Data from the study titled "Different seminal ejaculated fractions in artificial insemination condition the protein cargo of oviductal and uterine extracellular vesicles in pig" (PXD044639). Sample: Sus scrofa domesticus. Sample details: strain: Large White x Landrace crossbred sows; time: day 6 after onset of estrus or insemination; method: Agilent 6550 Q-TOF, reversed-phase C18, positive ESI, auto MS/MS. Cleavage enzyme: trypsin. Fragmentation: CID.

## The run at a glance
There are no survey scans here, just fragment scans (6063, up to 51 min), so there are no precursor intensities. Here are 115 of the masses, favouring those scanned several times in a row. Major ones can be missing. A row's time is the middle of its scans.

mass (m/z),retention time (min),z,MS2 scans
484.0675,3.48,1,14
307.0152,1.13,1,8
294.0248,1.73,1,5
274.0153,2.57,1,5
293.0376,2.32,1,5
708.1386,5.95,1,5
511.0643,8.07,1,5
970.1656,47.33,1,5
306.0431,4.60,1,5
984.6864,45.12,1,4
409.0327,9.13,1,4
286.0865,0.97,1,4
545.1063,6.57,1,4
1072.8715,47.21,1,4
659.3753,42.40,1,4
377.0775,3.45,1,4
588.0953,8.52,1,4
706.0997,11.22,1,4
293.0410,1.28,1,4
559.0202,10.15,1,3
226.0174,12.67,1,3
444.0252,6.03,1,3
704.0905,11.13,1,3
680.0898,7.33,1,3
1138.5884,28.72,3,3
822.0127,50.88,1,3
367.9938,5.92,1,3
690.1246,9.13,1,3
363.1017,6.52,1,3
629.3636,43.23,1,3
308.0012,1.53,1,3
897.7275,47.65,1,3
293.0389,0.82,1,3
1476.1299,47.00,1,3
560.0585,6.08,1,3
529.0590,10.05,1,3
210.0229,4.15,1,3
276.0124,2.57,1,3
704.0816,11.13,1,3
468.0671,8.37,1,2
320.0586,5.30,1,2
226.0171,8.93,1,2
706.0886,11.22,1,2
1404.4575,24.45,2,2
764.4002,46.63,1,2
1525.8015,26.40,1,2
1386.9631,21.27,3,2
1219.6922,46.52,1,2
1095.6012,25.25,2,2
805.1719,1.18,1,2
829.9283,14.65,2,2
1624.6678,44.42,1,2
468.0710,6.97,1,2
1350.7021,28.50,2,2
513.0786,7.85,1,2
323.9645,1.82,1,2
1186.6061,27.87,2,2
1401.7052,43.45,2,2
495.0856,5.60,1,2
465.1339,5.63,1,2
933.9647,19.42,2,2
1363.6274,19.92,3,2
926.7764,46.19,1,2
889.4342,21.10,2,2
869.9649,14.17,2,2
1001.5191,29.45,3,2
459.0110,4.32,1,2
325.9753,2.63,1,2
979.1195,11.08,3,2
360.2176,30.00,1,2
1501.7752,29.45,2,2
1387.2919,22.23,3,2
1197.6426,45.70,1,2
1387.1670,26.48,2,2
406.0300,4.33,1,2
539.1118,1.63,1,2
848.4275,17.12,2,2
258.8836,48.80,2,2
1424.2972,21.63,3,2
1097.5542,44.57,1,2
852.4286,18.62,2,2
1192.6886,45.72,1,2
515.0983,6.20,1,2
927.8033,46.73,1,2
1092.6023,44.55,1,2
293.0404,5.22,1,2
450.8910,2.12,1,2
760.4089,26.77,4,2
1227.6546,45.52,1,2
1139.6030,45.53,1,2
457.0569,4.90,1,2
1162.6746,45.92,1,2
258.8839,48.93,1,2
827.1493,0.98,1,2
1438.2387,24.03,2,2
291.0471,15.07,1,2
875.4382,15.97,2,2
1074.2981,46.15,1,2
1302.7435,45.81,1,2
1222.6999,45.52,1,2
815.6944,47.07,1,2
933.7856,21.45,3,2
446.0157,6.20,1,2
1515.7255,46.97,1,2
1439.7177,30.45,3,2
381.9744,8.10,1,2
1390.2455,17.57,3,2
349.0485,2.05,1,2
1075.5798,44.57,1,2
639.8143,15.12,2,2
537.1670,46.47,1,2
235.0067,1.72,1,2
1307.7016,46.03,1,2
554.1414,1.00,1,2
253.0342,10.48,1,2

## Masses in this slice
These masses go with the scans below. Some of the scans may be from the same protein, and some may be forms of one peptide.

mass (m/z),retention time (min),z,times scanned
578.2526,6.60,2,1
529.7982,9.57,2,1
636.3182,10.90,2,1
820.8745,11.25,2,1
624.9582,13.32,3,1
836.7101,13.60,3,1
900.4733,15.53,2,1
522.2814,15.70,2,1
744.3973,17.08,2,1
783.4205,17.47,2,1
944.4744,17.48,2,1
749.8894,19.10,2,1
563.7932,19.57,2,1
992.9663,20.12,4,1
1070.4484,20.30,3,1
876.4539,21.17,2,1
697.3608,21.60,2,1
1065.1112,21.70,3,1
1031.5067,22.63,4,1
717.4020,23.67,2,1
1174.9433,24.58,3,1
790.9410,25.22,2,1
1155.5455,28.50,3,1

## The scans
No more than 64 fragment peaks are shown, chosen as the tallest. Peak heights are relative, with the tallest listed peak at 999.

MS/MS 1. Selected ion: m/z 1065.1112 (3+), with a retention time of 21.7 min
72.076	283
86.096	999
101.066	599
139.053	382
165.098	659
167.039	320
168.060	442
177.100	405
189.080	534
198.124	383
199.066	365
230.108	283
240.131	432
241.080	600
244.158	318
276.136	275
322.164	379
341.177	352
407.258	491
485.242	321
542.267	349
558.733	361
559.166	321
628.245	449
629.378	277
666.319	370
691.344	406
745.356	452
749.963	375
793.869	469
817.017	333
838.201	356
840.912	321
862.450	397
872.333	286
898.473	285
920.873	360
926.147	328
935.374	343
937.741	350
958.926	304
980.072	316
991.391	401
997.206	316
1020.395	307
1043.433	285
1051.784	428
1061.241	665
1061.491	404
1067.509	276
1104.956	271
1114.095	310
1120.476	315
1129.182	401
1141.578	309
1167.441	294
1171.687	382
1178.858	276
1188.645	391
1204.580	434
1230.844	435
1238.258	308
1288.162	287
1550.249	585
Candidate: GSLQPGHM[Oxidation]YEMESEFQGELADDLAGFYR (35%) or GSLQPGHMYEM[Oxidation]ESEFQGELADDLAGFYR (25%)
Fragment matches (top candidate): y3 at 485.242 | y4 at 542.267 | b10^2 at 558.733 | b3-18 at 240.131 | imm. L/I at 86.096

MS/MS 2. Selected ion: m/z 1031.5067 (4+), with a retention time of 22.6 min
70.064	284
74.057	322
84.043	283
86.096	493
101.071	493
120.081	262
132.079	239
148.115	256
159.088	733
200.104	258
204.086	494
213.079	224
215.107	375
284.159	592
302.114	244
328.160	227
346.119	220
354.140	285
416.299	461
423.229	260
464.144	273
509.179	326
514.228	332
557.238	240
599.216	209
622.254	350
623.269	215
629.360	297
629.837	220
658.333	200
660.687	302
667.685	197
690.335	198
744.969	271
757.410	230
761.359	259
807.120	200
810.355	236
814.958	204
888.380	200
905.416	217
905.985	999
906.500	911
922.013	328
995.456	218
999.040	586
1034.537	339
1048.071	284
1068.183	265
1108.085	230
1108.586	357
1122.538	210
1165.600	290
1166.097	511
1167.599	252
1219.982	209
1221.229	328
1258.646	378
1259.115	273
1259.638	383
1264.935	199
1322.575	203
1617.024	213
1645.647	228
Candidate: STIYC[Carbamidomethyl]NAIAQGGQDQWDFAWGQLQQAQLVNEADKLR (90%)
Fragment matches: y3 at 416.299 | y7^2 at 423.229 | y16^2 at 905.985 | y17^2 at 999.040 | y18^2 at 1034.537 | y19^2 at 1108.085 | y20^2 at 1165.600 | y21^2 at 1258.646 | b7 at 810.355 | b10 at 1122.538 | b3-18 at 284.159 | b8-18 at 905.416 | internal C[Carbamidomethyl]NA at 346.119 | internal YC[Carbamidomethyl]NA at 509.179 | imm. L/I at 86.096 | imm. Q at 101.071 | imm. F at 120.081 | y19^2+i at 1108.586 | y20^2+i at 1166.097

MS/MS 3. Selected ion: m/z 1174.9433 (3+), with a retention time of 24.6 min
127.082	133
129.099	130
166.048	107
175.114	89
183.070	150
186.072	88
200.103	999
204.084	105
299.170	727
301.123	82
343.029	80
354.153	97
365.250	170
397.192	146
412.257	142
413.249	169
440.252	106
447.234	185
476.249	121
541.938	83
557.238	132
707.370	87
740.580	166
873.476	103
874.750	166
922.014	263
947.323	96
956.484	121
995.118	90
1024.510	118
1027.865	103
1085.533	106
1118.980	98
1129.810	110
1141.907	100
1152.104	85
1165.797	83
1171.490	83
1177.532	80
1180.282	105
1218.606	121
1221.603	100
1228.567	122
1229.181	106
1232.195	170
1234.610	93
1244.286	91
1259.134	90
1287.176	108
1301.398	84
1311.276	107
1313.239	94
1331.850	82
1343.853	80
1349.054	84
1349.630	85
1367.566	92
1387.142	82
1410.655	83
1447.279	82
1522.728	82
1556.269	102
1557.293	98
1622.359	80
Candidate: no reliable match

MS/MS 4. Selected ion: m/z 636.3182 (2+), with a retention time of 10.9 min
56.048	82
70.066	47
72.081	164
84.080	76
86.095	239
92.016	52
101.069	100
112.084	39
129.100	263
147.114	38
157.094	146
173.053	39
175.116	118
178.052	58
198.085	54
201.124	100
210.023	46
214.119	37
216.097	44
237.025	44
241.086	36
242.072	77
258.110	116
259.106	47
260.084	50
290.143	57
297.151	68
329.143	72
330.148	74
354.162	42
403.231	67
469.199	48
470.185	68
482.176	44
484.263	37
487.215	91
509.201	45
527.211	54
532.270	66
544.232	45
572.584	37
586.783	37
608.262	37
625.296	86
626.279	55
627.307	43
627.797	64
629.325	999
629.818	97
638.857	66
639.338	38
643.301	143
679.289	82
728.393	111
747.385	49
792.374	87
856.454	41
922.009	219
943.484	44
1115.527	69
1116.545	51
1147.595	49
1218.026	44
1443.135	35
Candidate: GVGDSQVPEIDR (99%)
Fragment matches: y1 at 175.116 | y2 at 290.143 | y3 at 403.231 | y4 at 532.270 | y5 at 629.325 | y6 at 728.393 | y7 at 856.454 | y8 at 943.484 | y10 at 1115.527 | b2 at 157.094 | b3 at 214.119 | b4 at 329.143 | b6 at 544.232 | b7 at 643.301 | b6-17 at 527.211 | b7-18 at 625.296 | b7-17 at 626.279 | a2 at 129.100 | precursor-18^2 at 627.307 | precursor-17^2 at 627.797 | internal GD at 173.053 | internal SQ-18 at 198.085 | internal SQ at 216.097 | imm. P at 70.066 | imm. V at 72.081 | imm. L/I at 86.095 | imm. Q at 101.069

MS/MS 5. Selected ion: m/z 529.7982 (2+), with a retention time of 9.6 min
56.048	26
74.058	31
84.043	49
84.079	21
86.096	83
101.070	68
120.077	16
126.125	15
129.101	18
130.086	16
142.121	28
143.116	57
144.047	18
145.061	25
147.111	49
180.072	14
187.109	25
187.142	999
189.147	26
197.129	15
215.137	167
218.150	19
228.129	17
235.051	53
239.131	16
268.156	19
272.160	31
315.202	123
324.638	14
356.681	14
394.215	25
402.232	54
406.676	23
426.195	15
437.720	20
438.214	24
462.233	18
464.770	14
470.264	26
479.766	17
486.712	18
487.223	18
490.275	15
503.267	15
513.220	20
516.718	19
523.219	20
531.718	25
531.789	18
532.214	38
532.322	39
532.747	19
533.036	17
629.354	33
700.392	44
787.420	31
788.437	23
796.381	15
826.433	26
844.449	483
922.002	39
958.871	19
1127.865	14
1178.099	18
Candidate: TLGSANLSPAK (99%)
Fragment matches: y1 at 147.111 | y2 at 218.150 | y3 at 315.202 | y4 at 402.232 | y6 at 629.354 | y7 at 700.392 | y8 at 787.420 | y8^2 at 394.215 | y9 at 844.449 | b2 at 215.137 | b3 at 272.160 | y1-18 at 129.101 | y1-17 at 130.086 | y9-18 at 826.433 | y10-18^2 at 470.264 | b2-18 at 197.129 | a2 at 187.142 | internal GS at 145.061 | imm. K-17 at 84.079 | imm. L/I at 86.096

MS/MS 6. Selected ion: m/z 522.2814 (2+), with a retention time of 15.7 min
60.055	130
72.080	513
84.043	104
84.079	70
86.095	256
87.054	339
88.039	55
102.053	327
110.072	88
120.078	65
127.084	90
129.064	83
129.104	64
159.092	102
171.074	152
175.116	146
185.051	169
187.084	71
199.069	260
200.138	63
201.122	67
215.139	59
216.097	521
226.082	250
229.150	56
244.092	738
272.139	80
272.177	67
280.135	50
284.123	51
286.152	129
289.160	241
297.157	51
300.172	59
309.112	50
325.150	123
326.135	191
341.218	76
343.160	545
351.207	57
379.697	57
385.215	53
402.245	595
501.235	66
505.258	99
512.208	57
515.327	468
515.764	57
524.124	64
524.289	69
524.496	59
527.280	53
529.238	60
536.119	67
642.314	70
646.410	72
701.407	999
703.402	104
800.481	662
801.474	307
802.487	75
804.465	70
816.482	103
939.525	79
Candidate: NEVWLLNR (99%)
Fragment matches: y1 at 175.116 | y2 at 289.160 | y3 at 402.245 | y4 at 515.327 | y5 at 701.407 | y5^2 at 351.207 | y6 at 800.481 | b2 at 244.092 | b3 at 343.160 | b4 at 529.238 | y3-17 at 385.215 | b2-18 at 226.082 | b3-18 at 325.150 | b3-17 at 326.135 | b4-17 at 512.208 | a1 at 87.054 | a2 at 216.097 | internal VW at 286.152 | internal WL at 300.172 | internal LLN at 341.218 | imm. V at 72.080 | imm. E-18 at 84.043 | imm. L/I at 86.095 | imm. E at 102.053 | imm. W at 159.092

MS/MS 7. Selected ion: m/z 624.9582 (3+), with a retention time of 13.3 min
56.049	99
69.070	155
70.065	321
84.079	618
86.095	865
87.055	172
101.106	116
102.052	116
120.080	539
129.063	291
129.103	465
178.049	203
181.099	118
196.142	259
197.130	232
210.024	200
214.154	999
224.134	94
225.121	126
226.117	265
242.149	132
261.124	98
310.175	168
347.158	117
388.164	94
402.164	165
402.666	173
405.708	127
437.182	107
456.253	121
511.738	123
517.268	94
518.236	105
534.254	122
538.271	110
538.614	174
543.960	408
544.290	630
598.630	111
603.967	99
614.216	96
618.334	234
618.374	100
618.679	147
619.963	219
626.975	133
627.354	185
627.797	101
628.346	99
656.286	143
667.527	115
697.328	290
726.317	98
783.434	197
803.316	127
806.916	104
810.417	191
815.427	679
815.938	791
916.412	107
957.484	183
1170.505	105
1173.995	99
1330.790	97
Candidate: KPADDEM[Oxidation]LFIYSHYK (75%)
Fragment matches: y2 at 310.175 | y5 at 697.328 | y6 at 810.417 | y6^2 at 405.708 | y7 at 957.484 | b6 at 656.286 | b7 at 803.316 | b7^2 at 402.164 | b8 at 916.412 | y1-18 at 129.103 | a1 at 101.106 | imm. P at 70.065 | imm. K-17 at 84.079 | imm. L/I at 86.095 | imm. F at 120.080

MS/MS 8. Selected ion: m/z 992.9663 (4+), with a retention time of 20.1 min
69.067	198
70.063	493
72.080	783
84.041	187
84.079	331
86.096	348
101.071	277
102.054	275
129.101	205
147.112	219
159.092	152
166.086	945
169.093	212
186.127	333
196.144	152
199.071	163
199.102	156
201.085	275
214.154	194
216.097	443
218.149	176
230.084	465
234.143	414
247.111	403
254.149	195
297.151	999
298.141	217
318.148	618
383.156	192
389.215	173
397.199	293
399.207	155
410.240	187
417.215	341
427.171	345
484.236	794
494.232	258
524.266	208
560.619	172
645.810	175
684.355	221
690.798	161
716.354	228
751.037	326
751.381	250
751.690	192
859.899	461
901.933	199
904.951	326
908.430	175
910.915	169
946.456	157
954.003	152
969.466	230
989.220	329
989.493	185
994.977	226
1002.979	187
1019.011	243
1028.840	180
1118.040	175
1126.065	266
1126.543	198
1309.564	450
Candidate: VM[Oxidation]AVDALASSHPLTTPAEEVNTPAQISEM[Oxidation]FDSISYSK (90%)
Fragment matches: y1 at 147.112 | y2 at 234.143 | y4 at 484.236 | y6 at 684.355 | y8 at 946.456 | y11 at 1309.564 | y15^2 at 859.899 | b2 at 247.111 | b3 at 318.148 | b4 at 417.215 | b7 at 716.354 | b22^2 at 1126.065 | y1-18 at 129.101 | b3-64 at 254.149 | b4-18 at 399.207 | internal PAE at 298.141 | internal PAQI at 410.240 | imm. P at 70.063 | imm. V at 72.080 | imm. L/I at 86.096 | imm. Q at 101.071 | imm. E at 102.054

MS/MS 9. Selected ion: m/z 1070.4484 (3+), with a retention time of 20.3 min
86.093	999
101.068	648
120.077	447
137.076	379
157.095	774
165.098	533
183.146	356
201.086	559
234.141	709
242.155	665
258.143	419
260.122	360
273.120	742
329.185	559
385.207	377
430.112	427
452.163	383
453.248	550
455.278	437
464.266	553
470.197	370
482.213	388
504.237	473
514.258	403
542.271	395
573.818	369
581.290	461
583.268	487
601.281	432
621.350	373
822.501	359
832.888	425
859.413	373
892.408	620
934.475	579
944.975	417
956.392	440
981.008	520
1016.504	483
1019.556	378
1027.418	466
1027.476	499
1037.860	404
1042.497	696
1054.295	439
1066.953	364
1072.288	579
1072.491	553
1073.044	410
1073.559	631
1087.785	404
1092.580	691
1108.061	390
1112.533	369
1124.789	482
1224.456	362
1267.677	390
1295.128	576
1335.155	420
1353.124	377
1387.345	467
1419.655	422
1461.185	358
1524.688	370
Candidate: GSLQPGHM[Oxidation]YEM[Oxidation]ESEFQGELADDLAGFYR (55%)
Fragment matches: y4 at 542.271 | y9 at 1027.476 | b3 at 258.143

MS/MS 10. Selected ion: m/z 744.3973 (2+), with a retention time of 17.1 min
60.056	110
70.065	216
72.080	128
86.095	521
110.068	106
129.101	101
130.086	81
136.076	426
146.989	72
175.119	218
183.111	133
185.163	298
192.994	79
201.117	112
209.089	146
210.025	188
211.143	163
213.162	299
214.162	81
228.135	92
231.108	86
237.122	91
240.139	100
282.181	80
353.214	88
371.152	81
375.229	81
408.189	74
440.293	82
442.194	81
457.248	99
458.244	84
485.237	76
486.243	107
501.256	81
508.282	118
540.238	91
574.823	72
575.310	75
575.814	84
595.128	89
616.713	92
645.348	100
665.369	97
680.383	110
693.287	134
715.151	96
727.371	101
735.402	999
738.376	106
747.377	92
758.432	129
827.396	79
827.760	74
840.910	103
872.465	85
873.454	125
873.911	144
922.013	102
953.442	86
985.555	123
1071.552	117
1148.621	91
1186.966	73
Candidate: EPLYLNLHAYVR (99%)
Fragment matches: y1 at 175.119 | y4 at 508.282 | y5 at 645.348 | y6 at 758.432 | y7 at 872.465 | y8 at 985.555 | y9 at 1148.621 | y9^2 at 574.823 | b2-18 at 209.089 | b4-18 at 485.237 | precursor-18^2 at 735.402 | internal PL at 211.143 | internal LN at 228.135 | imm. P at 70.065 | imm. V at 72.080 | imm. L/I at 86.095 | imm. Y at 136.076

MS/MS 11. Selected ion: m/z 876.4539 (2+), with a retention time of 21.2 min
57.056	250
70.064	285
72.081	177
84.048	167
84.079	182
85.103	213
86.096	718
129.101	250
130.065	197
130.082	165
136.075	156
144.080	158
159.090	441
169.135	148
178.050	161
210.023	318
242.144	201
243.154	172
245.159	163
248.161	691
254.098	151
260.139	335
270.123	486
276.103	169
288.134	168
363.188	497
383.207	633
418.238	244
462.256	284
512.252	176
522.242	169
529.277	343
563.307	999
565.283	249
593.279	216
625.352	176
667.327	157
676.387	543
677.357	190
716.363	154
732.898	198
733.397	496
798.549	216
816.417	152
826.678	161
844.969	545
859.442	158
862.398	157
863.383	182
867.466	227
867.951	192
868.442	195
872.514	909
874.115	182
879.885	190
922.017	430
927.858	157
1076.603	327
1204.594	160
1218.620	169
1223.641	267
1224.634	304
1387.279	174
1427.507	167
Candidate: WTLQM[Oxidation]GFPVITVDTK (99%)
Fragment matches: y2 at 248.161 | y3 at 363.188 | y4 at 462.256 | y5 at 563.307 | y6 at 676.387 | y8 at 872.514 | y10 at 1076.603 | y11 at 1223.641 | y13^2 at 732.898 | b2 at 288.134 | b4 at 529.277 | y1-18 at 129.101 | b2-18 at 270.123 | b3-18 at 383.207 | b4-17 at 512.252 | b7-18 at 862.398 | b7-17 at 863.383 | a2 at 260.139 | precursor-18^2 at 867.466 | precursor-17^2 at 867.951 | internal QM[Oxidation] at 276.103 | imm. P at 70.064 | imm. V at 72.081 | imm. L/I at 86.096 | imm. W at 159.090 | y11+i at 1224.634

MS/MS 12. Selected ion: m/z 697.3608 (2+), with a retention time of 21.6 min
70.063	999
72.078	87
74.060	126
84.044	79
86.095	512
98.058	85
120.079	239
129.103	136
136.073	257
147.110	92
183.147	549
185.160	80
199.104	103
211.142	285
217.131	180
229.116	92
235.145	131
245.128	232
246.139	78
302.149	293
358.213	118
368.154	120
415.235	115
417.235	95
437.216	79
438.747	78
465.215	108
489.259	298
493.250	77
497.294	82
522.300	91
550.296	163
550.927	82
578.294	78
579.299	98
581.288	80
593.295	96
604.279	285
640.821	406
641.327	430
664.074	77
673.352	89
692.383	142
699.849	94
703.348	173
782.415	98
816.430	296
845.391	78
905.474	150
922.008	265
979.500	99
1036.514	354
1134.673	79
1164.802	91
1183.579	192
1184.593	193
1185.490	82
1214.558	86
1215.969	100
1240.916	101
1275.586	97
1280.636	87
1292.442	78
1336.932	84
Candidate: LPFGYLVDQWR (99%)
Fragment matches: y3 at 489.259 | y4 at 604.279 | y5 at 703.348 | y6 at 816.430 | y7 at 979.500 | y8 at 1036.514 | y9 at 1183.579 | y10 at 1280.636 | y10^2 at 640.821 | b2 at 211.142 | b3 at 358.213 | b4 at 415.235 | b5 at 578.294 | b8 at 905.474 | a2 at 183.147 | a5 at 550.296 | internal PF-28 at 217.131 | internal PF at 245.128 | internal PFG at 302.149 | imm. P at 70.063 | imm. V at 72.078 | imm. Q-17 at 84.044 | imm. L/I at 86.095 | imm. F at 120.079 | imm. Y at 136.073 | y10^2+i at 641.327

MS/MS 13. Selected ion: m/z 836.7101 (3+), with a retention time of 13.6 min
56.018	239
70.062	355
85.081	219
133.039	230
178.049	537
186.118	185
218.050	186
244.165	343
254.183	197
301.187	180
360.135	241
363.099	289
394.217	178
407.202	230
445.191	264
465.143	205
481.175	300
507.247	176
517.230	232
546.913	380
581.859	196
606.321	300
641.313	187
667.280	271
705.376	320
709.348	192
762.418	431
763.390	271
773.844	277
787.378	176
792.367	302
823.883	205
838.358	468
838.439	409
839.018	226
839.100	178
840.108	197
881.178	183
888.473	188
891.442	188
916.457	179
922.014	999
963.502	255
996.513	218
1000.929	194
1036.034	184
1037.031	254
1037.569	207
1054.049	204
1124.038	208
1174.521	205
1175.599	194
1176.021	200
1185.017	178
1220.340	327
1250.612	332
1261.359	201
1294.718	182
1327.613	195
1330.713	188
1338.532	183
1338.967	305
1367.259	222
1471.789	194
Candidate: DSC[Carbamidomethyl]KGDSGGPLVC[Carbamidomethyl]GGVAEGVVTSGSR (90%)
Fragment matches: y5 at 507.247 | y6 at 606.321 | y7 at 705.376 | y8 at 762.418 | y9 at 891.442 | y13 at 1175.599 | b3 at 363.099 | b13^2 at 667.280 | b16^2 at 773.844 | y15-17^2 at 709.348

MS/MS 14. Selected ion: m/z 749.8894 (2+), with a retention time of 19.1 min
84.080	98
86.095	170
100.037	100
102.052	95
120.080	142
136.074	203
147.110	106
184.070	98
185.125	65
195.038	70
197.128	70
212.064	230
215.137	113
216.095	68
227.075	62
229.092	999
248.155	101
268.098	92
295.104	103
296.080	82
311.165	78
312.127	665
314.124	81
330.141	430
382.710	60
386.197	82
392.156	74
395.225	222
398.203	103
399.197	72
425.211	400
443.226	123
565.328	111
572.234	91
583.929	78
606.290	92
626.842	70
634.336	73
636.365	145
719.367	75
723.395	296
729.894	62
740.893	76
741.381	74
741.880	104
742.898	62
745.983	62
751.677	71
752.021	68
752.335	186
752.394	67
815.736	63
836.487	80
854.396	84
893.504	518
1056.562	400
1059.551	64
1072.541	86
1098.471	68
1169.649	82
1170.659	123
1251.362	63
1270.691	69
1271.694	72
Candidate: NNTLYGLSAGIFTK (99%)
Fragment matches: y1 at 147.110 | y2 at 248.155 | y3 at 395.225 | y5 at 565.328 | y6 at 636.365 | y7 at 723.395 | y8 at 836.487 | y9 at 893.504 | y10 at 1056.562 | y11 at 1169.649 | y12 at 1270.691 | b2 at 229.092 | b3 at 330.141 | b4 at 443.226 | b5 at 606.290 | y12-18^2 at 626.842 | b2-17 at 212.064 | b3-18 at 312.127 | b4-18 at 425.211 | precursor-18^2 at 740.893 | precursor-17^2 at 741.381 | internal TL-18 at 197.128 | internal TL at 215.137 | internal NT at 216.095 | imm. K-17 at 84.080 | imm. L/I at 86.095 | imm. F at 120.080 | imm. Y at 136.074 | precursor-17^2+i at 741.880 | y12+i at 1271.694

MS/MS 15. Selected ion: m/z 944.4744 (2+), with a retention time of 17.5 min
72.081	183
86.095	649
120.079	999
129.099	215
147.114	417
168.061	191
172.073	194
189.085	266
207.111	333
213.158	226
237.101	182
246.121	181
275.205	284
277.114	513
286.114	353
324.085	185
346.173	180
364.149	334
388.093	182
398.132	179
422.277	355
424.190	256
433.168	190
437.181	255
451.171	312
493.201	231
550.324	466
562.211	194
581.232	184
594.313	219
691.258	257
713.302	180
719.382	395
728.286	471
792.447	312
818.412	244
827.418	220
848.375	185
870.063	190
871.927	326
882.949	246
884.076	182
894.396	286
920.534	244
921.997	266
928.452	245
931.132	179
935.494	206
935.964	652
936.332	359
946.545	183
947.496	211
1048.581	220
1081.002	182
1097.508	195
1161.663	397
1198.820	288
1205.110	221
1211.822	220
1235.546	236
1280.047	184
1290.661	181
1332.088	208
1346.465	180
Candidate: FSSEFELQQLEQFKK (99%)
Fragment matches: y1 at 147.114 | y2 at 275.205 | y3 at 422.277 | y4 at 550.324 | y6 at 792.447 | y7 at 920.534 | y8 at 1048.581 | y9 at 1161.663 | y11^2 at 719.382 | y13^2 at 827.418 | b4 at 451.171 | y13-18^2 at 818.412 | b4-18 at 433.168 | a2 at 207.111 | precursor-17^2 at 935.964 | internal SEF at 364.149 | imm. L/I at 86.095 | imm. F at 120.079

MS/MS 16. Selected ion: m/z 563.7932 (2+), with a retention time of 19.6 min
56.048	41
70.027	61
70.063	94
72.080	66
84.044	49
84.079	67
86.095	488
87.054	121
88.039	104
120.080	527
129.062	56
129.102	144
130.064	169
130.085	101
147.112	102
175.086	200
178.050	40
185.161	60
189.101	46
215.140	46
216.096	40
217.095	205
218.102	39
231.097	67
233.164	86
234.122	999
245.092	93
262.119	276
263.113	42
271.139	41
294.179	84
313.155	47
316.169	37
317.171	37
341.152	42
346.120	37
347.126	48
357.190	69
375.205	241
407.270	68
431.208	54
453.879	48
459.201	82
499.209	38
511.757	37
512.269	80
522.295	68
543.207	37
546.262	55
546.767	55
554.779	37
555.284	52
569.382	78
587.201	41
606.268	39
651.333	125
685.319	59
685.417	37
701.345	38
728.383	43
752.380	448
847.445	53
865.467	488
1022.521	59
Candidate: NFLTEDLFK (99%)
Fragment matches: y1 at 147.112 | y2 at 294.179 | y3 at 407.270 | y4 at 522.295 | y5 at 651.333 | y6 at 752.380 | y7 at 865.467 | b2 at 262.119 | b3 at 375.205 | y1-18 at 129.102 | y1-17 at 130.085 | y5-18^2 at 317.171 | y7-18 at 847.445 | b2-17 at 245.092 | b3-18 at 357.190 | a1 at 87.054 | a2 at 234.122 | precursor-18^2 at 554.779 | precursor-17^2 at 555.284 | internal LT at 215.140 | internal TE at 231.097 | imm. E-18 at 84.044 | imm. L/I at 86.095 | imm. D at 88.039 | imm. F at 120.080

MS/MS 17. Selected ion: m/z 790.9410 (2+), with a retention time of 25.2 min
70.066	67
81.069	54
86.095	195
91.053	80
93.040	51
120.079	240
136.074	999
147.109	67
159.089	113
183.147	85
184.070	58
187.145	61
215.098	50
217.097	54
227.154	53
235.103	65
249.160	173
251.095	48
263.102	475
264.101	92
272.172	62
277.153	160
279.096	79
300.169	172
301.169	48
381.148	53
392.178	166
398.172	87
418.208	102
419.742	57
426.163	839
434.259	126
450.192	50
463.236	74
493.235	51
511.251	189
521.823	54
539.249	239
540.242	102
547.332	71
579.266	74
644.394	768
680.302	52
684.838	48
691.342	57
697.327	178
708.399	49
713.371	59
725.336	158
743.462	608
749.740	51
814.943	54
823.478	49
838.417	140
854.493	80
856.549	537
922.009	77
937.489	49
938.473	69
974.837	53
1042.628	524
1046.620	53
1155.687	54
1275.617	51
Candidate: FDYLWIVPISSIK (99%)
Fragment matches: y4 at 434.259 | y6 at 644.394 | y7 at 743.462 | y8 at 856.549 | y9 at 1042.628 | y9^2 at 521.823 | b2 at 263.102 | b3 at 426.163 | b4 at 539.249 | b5 at 725.336 | b6 at 838.417 | b7 at 937.489 | y12-18^2 at 708.399 | a3 at 398.172 | a4 at 511.251 | internal YL-28 at 249.160 | internal YL at 277.153 | internal DY at 279.096 | internal LW at 300.169 | internal DYL at 392.178 | internal YLW at 463.236 | imm. P at 70.066 | imm. L/I at 86.095 | imm. F at 120.079 | imm. Y at 136.074 | imm. W at 159.089

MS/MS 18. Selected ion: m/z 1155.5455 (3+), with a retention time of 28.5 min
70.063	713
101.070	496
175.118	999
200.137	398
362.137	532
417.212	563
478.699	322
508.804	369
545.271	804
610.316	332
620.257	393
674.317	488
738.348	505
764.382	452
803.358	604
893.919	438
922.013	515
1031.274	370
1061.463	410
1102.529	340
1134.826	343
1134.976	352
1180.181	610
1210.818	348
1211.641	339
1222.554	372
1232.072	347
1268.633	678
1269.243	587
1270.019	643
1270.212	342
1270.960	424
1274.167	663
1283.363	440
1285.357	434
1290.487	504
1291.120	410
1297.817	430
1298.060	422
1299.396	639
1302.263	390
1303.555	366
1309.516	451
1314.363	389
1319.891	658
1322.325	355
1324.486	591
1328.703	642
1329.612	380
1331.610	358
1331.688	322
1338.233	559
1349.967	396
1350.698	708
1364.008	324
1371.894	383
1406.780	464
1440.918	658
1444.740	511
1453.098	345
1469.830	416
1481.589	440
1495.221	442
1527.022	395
Candidate: DM[Oxidation]VGSGALDAQPLLDYFQPVTQWLEEQNQR (90%)
Fragment matches: y1 at 175.118 | y3 at 417.212 | y4 at 545.271 | y5 at 674.317 | y6 at 803.358 | y8 at 1102.529 | y10 at 1331.610 | y12^2 at 764.382 | b3 at 362.137 | b11 at 1061.463 | imm. P at 70.063 | imm. Q at 101.070

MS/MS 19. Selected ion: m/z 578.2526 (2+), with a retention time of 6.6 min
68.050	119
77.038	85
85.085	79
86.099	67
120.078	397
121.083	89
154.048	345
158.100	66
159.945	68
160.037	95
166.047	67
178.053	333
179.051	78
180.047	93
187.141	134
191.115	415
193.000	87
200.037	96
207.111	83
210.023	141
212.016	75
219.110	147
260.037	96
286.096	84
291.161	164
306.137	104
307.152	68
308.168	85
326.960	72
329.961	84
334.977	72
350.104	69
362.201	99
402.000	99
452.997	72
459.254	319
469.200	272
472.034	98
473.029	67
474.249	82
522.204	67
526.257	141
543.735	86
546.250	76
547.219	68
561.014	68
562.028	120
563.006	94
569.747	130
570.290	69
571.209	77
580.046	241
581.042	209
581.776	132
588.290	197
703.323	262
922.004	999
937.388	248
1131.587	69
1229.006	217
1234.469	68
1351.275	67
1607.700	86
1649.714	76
Candidate: AFSM[Oxidation]DEPASGK (99%)
Fragment matches: y3 at 291.161 | y4 at 362.201 | y5 at 459.254 | y6 at 588.290 | y7 at 703.323 | y9 at 937.388 | y9^2 at 469.200 | b2 at 219.110 | b3 at 306.137 | y6-18 at 570.290 | a2 at 191.115 | precursor-64^2 at 546.250 | precursor-17^2 at 569.747 | imm. F at 120.078 | imm. F+i at 121.083

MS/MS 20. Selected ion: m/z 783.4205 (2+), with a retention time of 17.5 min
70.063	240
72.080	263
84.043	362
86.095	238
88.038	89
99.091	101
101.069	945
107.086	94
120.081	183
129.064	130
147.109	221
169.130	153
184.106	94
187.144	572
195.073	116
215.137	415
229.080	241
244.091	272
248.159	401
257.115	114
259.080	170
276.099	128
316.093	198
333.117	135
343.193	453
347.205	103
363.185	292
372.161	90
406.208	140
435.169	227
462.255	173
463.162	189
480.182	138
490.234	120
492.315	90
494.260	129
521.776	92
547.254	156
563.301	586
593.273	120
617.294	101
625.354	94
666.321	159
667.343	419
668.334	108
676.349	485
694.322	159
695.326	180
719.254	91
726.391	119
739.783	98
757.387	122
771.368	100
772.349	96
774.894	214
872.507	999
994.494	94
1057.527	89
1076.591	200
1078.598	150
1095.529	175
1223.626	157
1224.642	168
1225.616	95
Relative to scan 11, the neutral mass is about 186.07 Da lighter. Recurring here: that scan's y2, y3, y4, y5, y8, y10 and y11.
Candidate: TLQM[Oxidation]GFPVITVDTK (99%)
Fragment matches: y2 at 248.159 | y3 at 363.185 | y4 at 462.255 | y5 at 563.301 | y8 at 872.507 | y10 at 1076.591 | y11 at 1223.626 | y12^2 at 676.349 | b2 at 215.137 | b3 at 343.193 | b4 at 490.234 | b5 at 547.254 | b6 at 694.322 | y12-18^2 at 667.343 | a2 at 187.144 | a6 at 666.321 | precursor-17^2 at 774.894 | internal QM[Oxidation] at 276.099 | internal PVITVD at 625.354 | imm. P at 70.063 | imm. V at 72.080 | imm. Q-17 at 84.043 | imm. L/I at 86.095 | imm. D at 88.038 | imm. Q at 101.069 | imm. F at 120.081

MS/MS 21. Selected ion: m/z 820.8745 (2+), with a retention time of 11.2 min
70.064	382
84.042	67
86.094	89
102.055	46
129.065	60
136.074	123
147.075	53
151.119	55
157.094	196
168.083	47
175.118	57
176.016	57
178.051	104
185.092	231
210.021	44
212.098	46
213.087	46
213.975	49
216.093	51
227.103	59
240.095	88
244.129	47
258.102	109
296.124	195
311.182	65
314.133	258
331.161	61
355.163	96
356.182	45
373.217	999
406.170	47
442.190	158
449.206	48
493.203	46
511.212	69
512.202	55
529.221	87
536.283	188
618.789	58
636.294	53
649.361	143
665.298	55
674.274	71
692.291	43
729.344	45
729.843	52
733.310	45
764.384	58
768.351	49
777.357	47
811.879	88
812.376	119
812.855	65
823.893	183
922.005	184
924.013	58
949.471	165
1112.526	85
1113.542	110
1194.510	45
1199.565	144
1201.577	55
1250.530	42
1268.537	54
Candidate: SPEQSYQGDLYPTR (99%)
Fragment matches: y1 at 175.118 | y3 at 373.217 | y4 at 536.283 | y5 at 649.361 | y6 at 764.384 | y8 at 949.471 | y9 at 1112.526 | y10 at 1199.565 | y13^2 at 777.357 | b2 at 185.092 | b3 at 314.133 | b4 at 442.190 | b5 at 529.221 | b6 at 692.291 | b11 at 1268.537 | y13-18^2 at 768.351 | b3-18 at 296.124 | b5-18 at 511.212 | b5-17 at 512.202 | b6-18 at 674.274 | b11-18 at 1250.530 | a2 at 157.094 | precursor-18^2 at 811.879 | precursor-17^2 at 812.376 | internal PE at 227.103 | internal PEQSYQ at 733.310 | imm. P at 70.064 | imm. L/I at 86.094 | imm. E at 102.055 | imm. Y at 136.074

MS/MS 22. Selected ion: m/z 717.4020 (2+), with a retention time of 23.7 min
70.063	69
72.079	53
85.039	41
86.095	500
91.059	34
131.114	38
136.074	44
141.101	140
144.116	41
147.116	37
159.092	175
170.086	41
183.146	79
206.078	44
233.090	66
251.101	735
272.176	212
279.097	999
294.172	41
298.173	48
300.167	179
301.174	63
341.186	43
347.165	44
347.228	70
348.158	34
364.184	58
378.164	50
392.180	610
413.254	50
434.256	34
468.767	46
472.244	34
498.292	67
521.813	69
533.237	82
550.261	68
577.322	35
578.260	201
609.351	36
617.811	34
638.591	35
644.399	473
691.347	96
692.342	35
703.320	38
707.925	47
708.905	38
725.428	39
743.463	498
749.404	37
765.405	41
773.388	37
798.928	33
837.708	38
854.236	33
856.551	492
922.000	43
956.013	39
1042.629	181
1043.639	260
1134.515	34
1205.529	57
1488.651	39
Relative to scan 17, this peptide measures about 147.08 Da lighter. Recurring here: scan 17's y4, y6, y7, y8, y9 and y9^2. Moved by the same mass: scan 17's b4 to 392.180 (b3 here), b5 to 578.260 (b4 here), b6 to 691.347 (b5 here).
Candidate: DYLWIVPISSIK (99%)
Fragment matches: y3 at 347.228 | y4 at 434.256 | y6 at 644.399 | y7 at 743.463 | y8 at 856.551 | y9 at 1042.629 | y9^2 at 521.813 | b2 at 279.097 | b3 at 392.180 | b4 at 578.260 | b5 at 691.347 | a2 at 251.101 | a3 at 364.184 | precursor-17^2 at 708.905 | internal PIS at 298.173 | internal LWI at 413.254 | internal PISSI at 498.292 | imm. P at 70.063 | imm. V at 72.079 | imm. L/I at 86.095 | imm. Y at 136.074 | imm. W at 159.092

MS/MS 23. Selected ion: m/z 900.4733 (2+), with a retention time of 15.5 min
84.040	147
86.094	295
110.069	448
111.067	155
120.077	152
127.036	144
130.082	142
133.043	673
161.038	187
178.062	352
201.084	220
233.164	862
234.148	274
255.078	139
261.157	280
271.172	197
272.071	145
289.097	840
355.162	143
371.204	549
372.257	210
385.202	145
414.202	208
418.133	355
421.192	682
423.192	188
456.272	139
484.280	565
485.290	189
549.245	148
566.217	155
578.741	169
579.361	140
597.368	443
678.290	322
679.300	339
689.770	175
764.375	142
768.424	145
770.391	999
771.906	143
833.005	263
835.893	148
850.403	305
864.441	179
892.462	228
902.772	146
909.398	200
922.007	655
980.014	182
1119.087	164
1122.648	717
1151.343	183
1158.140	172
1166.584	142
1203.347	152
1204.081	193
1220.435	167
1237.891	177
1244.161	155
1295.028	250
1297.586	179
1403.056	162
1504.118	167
Candidate: FIC[Carbamidomethyl]QEPTDVIIIHSK (99%)
Fragment matches: y2 at 234.148 | y3 at 371.204 | y4 at 484.280 | y5 at 597.368 | y10 at 1122.648 | y13^2 at 770.391 | b2 at 261.157 | b3 at 421.192 | b4 at 549.245 | b5 at 678.290 | y5-18 at 579.361 | a2 at 233.164 | internal QEP at 355.162 | imm. L/I at 86.094 | imm. H at 110.069 | imm. C(cam) at 133.043

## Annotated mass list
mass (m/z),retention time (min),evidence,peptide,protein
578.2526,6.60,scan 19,AFSM[Oxidation]DEPASGK,GPRC5C
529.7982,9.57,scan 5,TLGSANLSPAK,ACE
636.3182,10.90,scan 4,GVGDSQVPEIDR,ANPEP
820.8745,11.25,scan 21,SPEQSYQGDLYPTR,GPRC5C
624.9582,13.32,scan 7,KPADDEM[Oxidation]LFIYSHYK (uncertain),"DBI, if the peptide is right"
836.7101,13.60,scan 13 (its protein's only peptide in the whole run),DSC[Carbamidomethyl]KGDSGGPLVC[Carbamidomethyl]GGVAEGVVTSGSR,CFD (rests on one peptide)
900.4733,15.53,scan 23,FIC[Carbamidomethyl]QEPTDVIIIHSK,a variant or close relative of ANPEP
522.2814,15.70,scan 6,NEVWLLNR,ANPEP
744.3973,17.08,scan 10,EPLYLNLHAYVR,ACE
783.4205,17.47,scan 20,TLQM[Oxidation]GFPVITVDTK,ANPEP
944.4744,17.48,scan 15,FSSEFELQQLEQFKK,ANPEP
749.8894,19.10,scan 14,NNTLYGLSAGIFTK,ALDH1A1
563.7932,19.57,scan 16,NFLTEDLFK,ANPEP
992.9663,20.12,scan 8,VM[Oxidation]AVDALASSHPLTTPAEEVNTPAQISEM[Oxidation]FDSISYSK,ANPEP
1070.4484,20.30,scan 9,GSLQPGHM[Oxidation]YEM[Oxidation]ESEFQGELADDLAGFYR (uncertain),"ANPEP, if the peptide is right"
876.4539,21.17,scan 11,WTLQM[Oxidation]GFPVITVDTK,ANPEP
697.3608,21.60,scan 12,LPFGYLVDQWR,ACE
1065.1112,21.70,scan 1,GSLQPGHM[Oxidation]YEMESEFQGELADDLAGFYR (only a guess),"ANPEP, if the peptide is right"
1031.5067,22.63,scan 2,STIYC[Carbamidomethyl]NAIAQGGQDQWDFAWGQLQQAQLVNEADKLR,ANPEP
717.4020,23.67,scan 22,DYLWIVPISSIK,ANPEP
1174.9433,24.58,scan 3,not assigned,-
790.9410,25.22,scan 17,FDYLWIVPISSIK,ANPEP
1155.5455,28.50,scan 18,DM[Oxidation]VGSGALDAQPLLDYFQPVTQWLEEQNQR,ACE

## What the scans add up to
- Scans 2, 4, 6, 8, 11, 15, 16, 17, 20, 22 and 23: 11 peptides of Aminopeptidase N (ANPEP, P15145) or of its close relatives. Scans 1 and 9 may belong here too.
- Scans 5, 10, 12 and 18: 4 peptides of Angiotensin-converting enzyme (ACE, F1RRW5). These scans cover residues 130-140, 252-263, 469-479 and 590-619 of its 1309 residues.
- Scans 19 and 21: 2 peptides of G protein-coupled receptor class C group 5 member C (GPRC5C, A0A287BM30). These scans cover residues 353-366 and 388-398 of its 487 residues.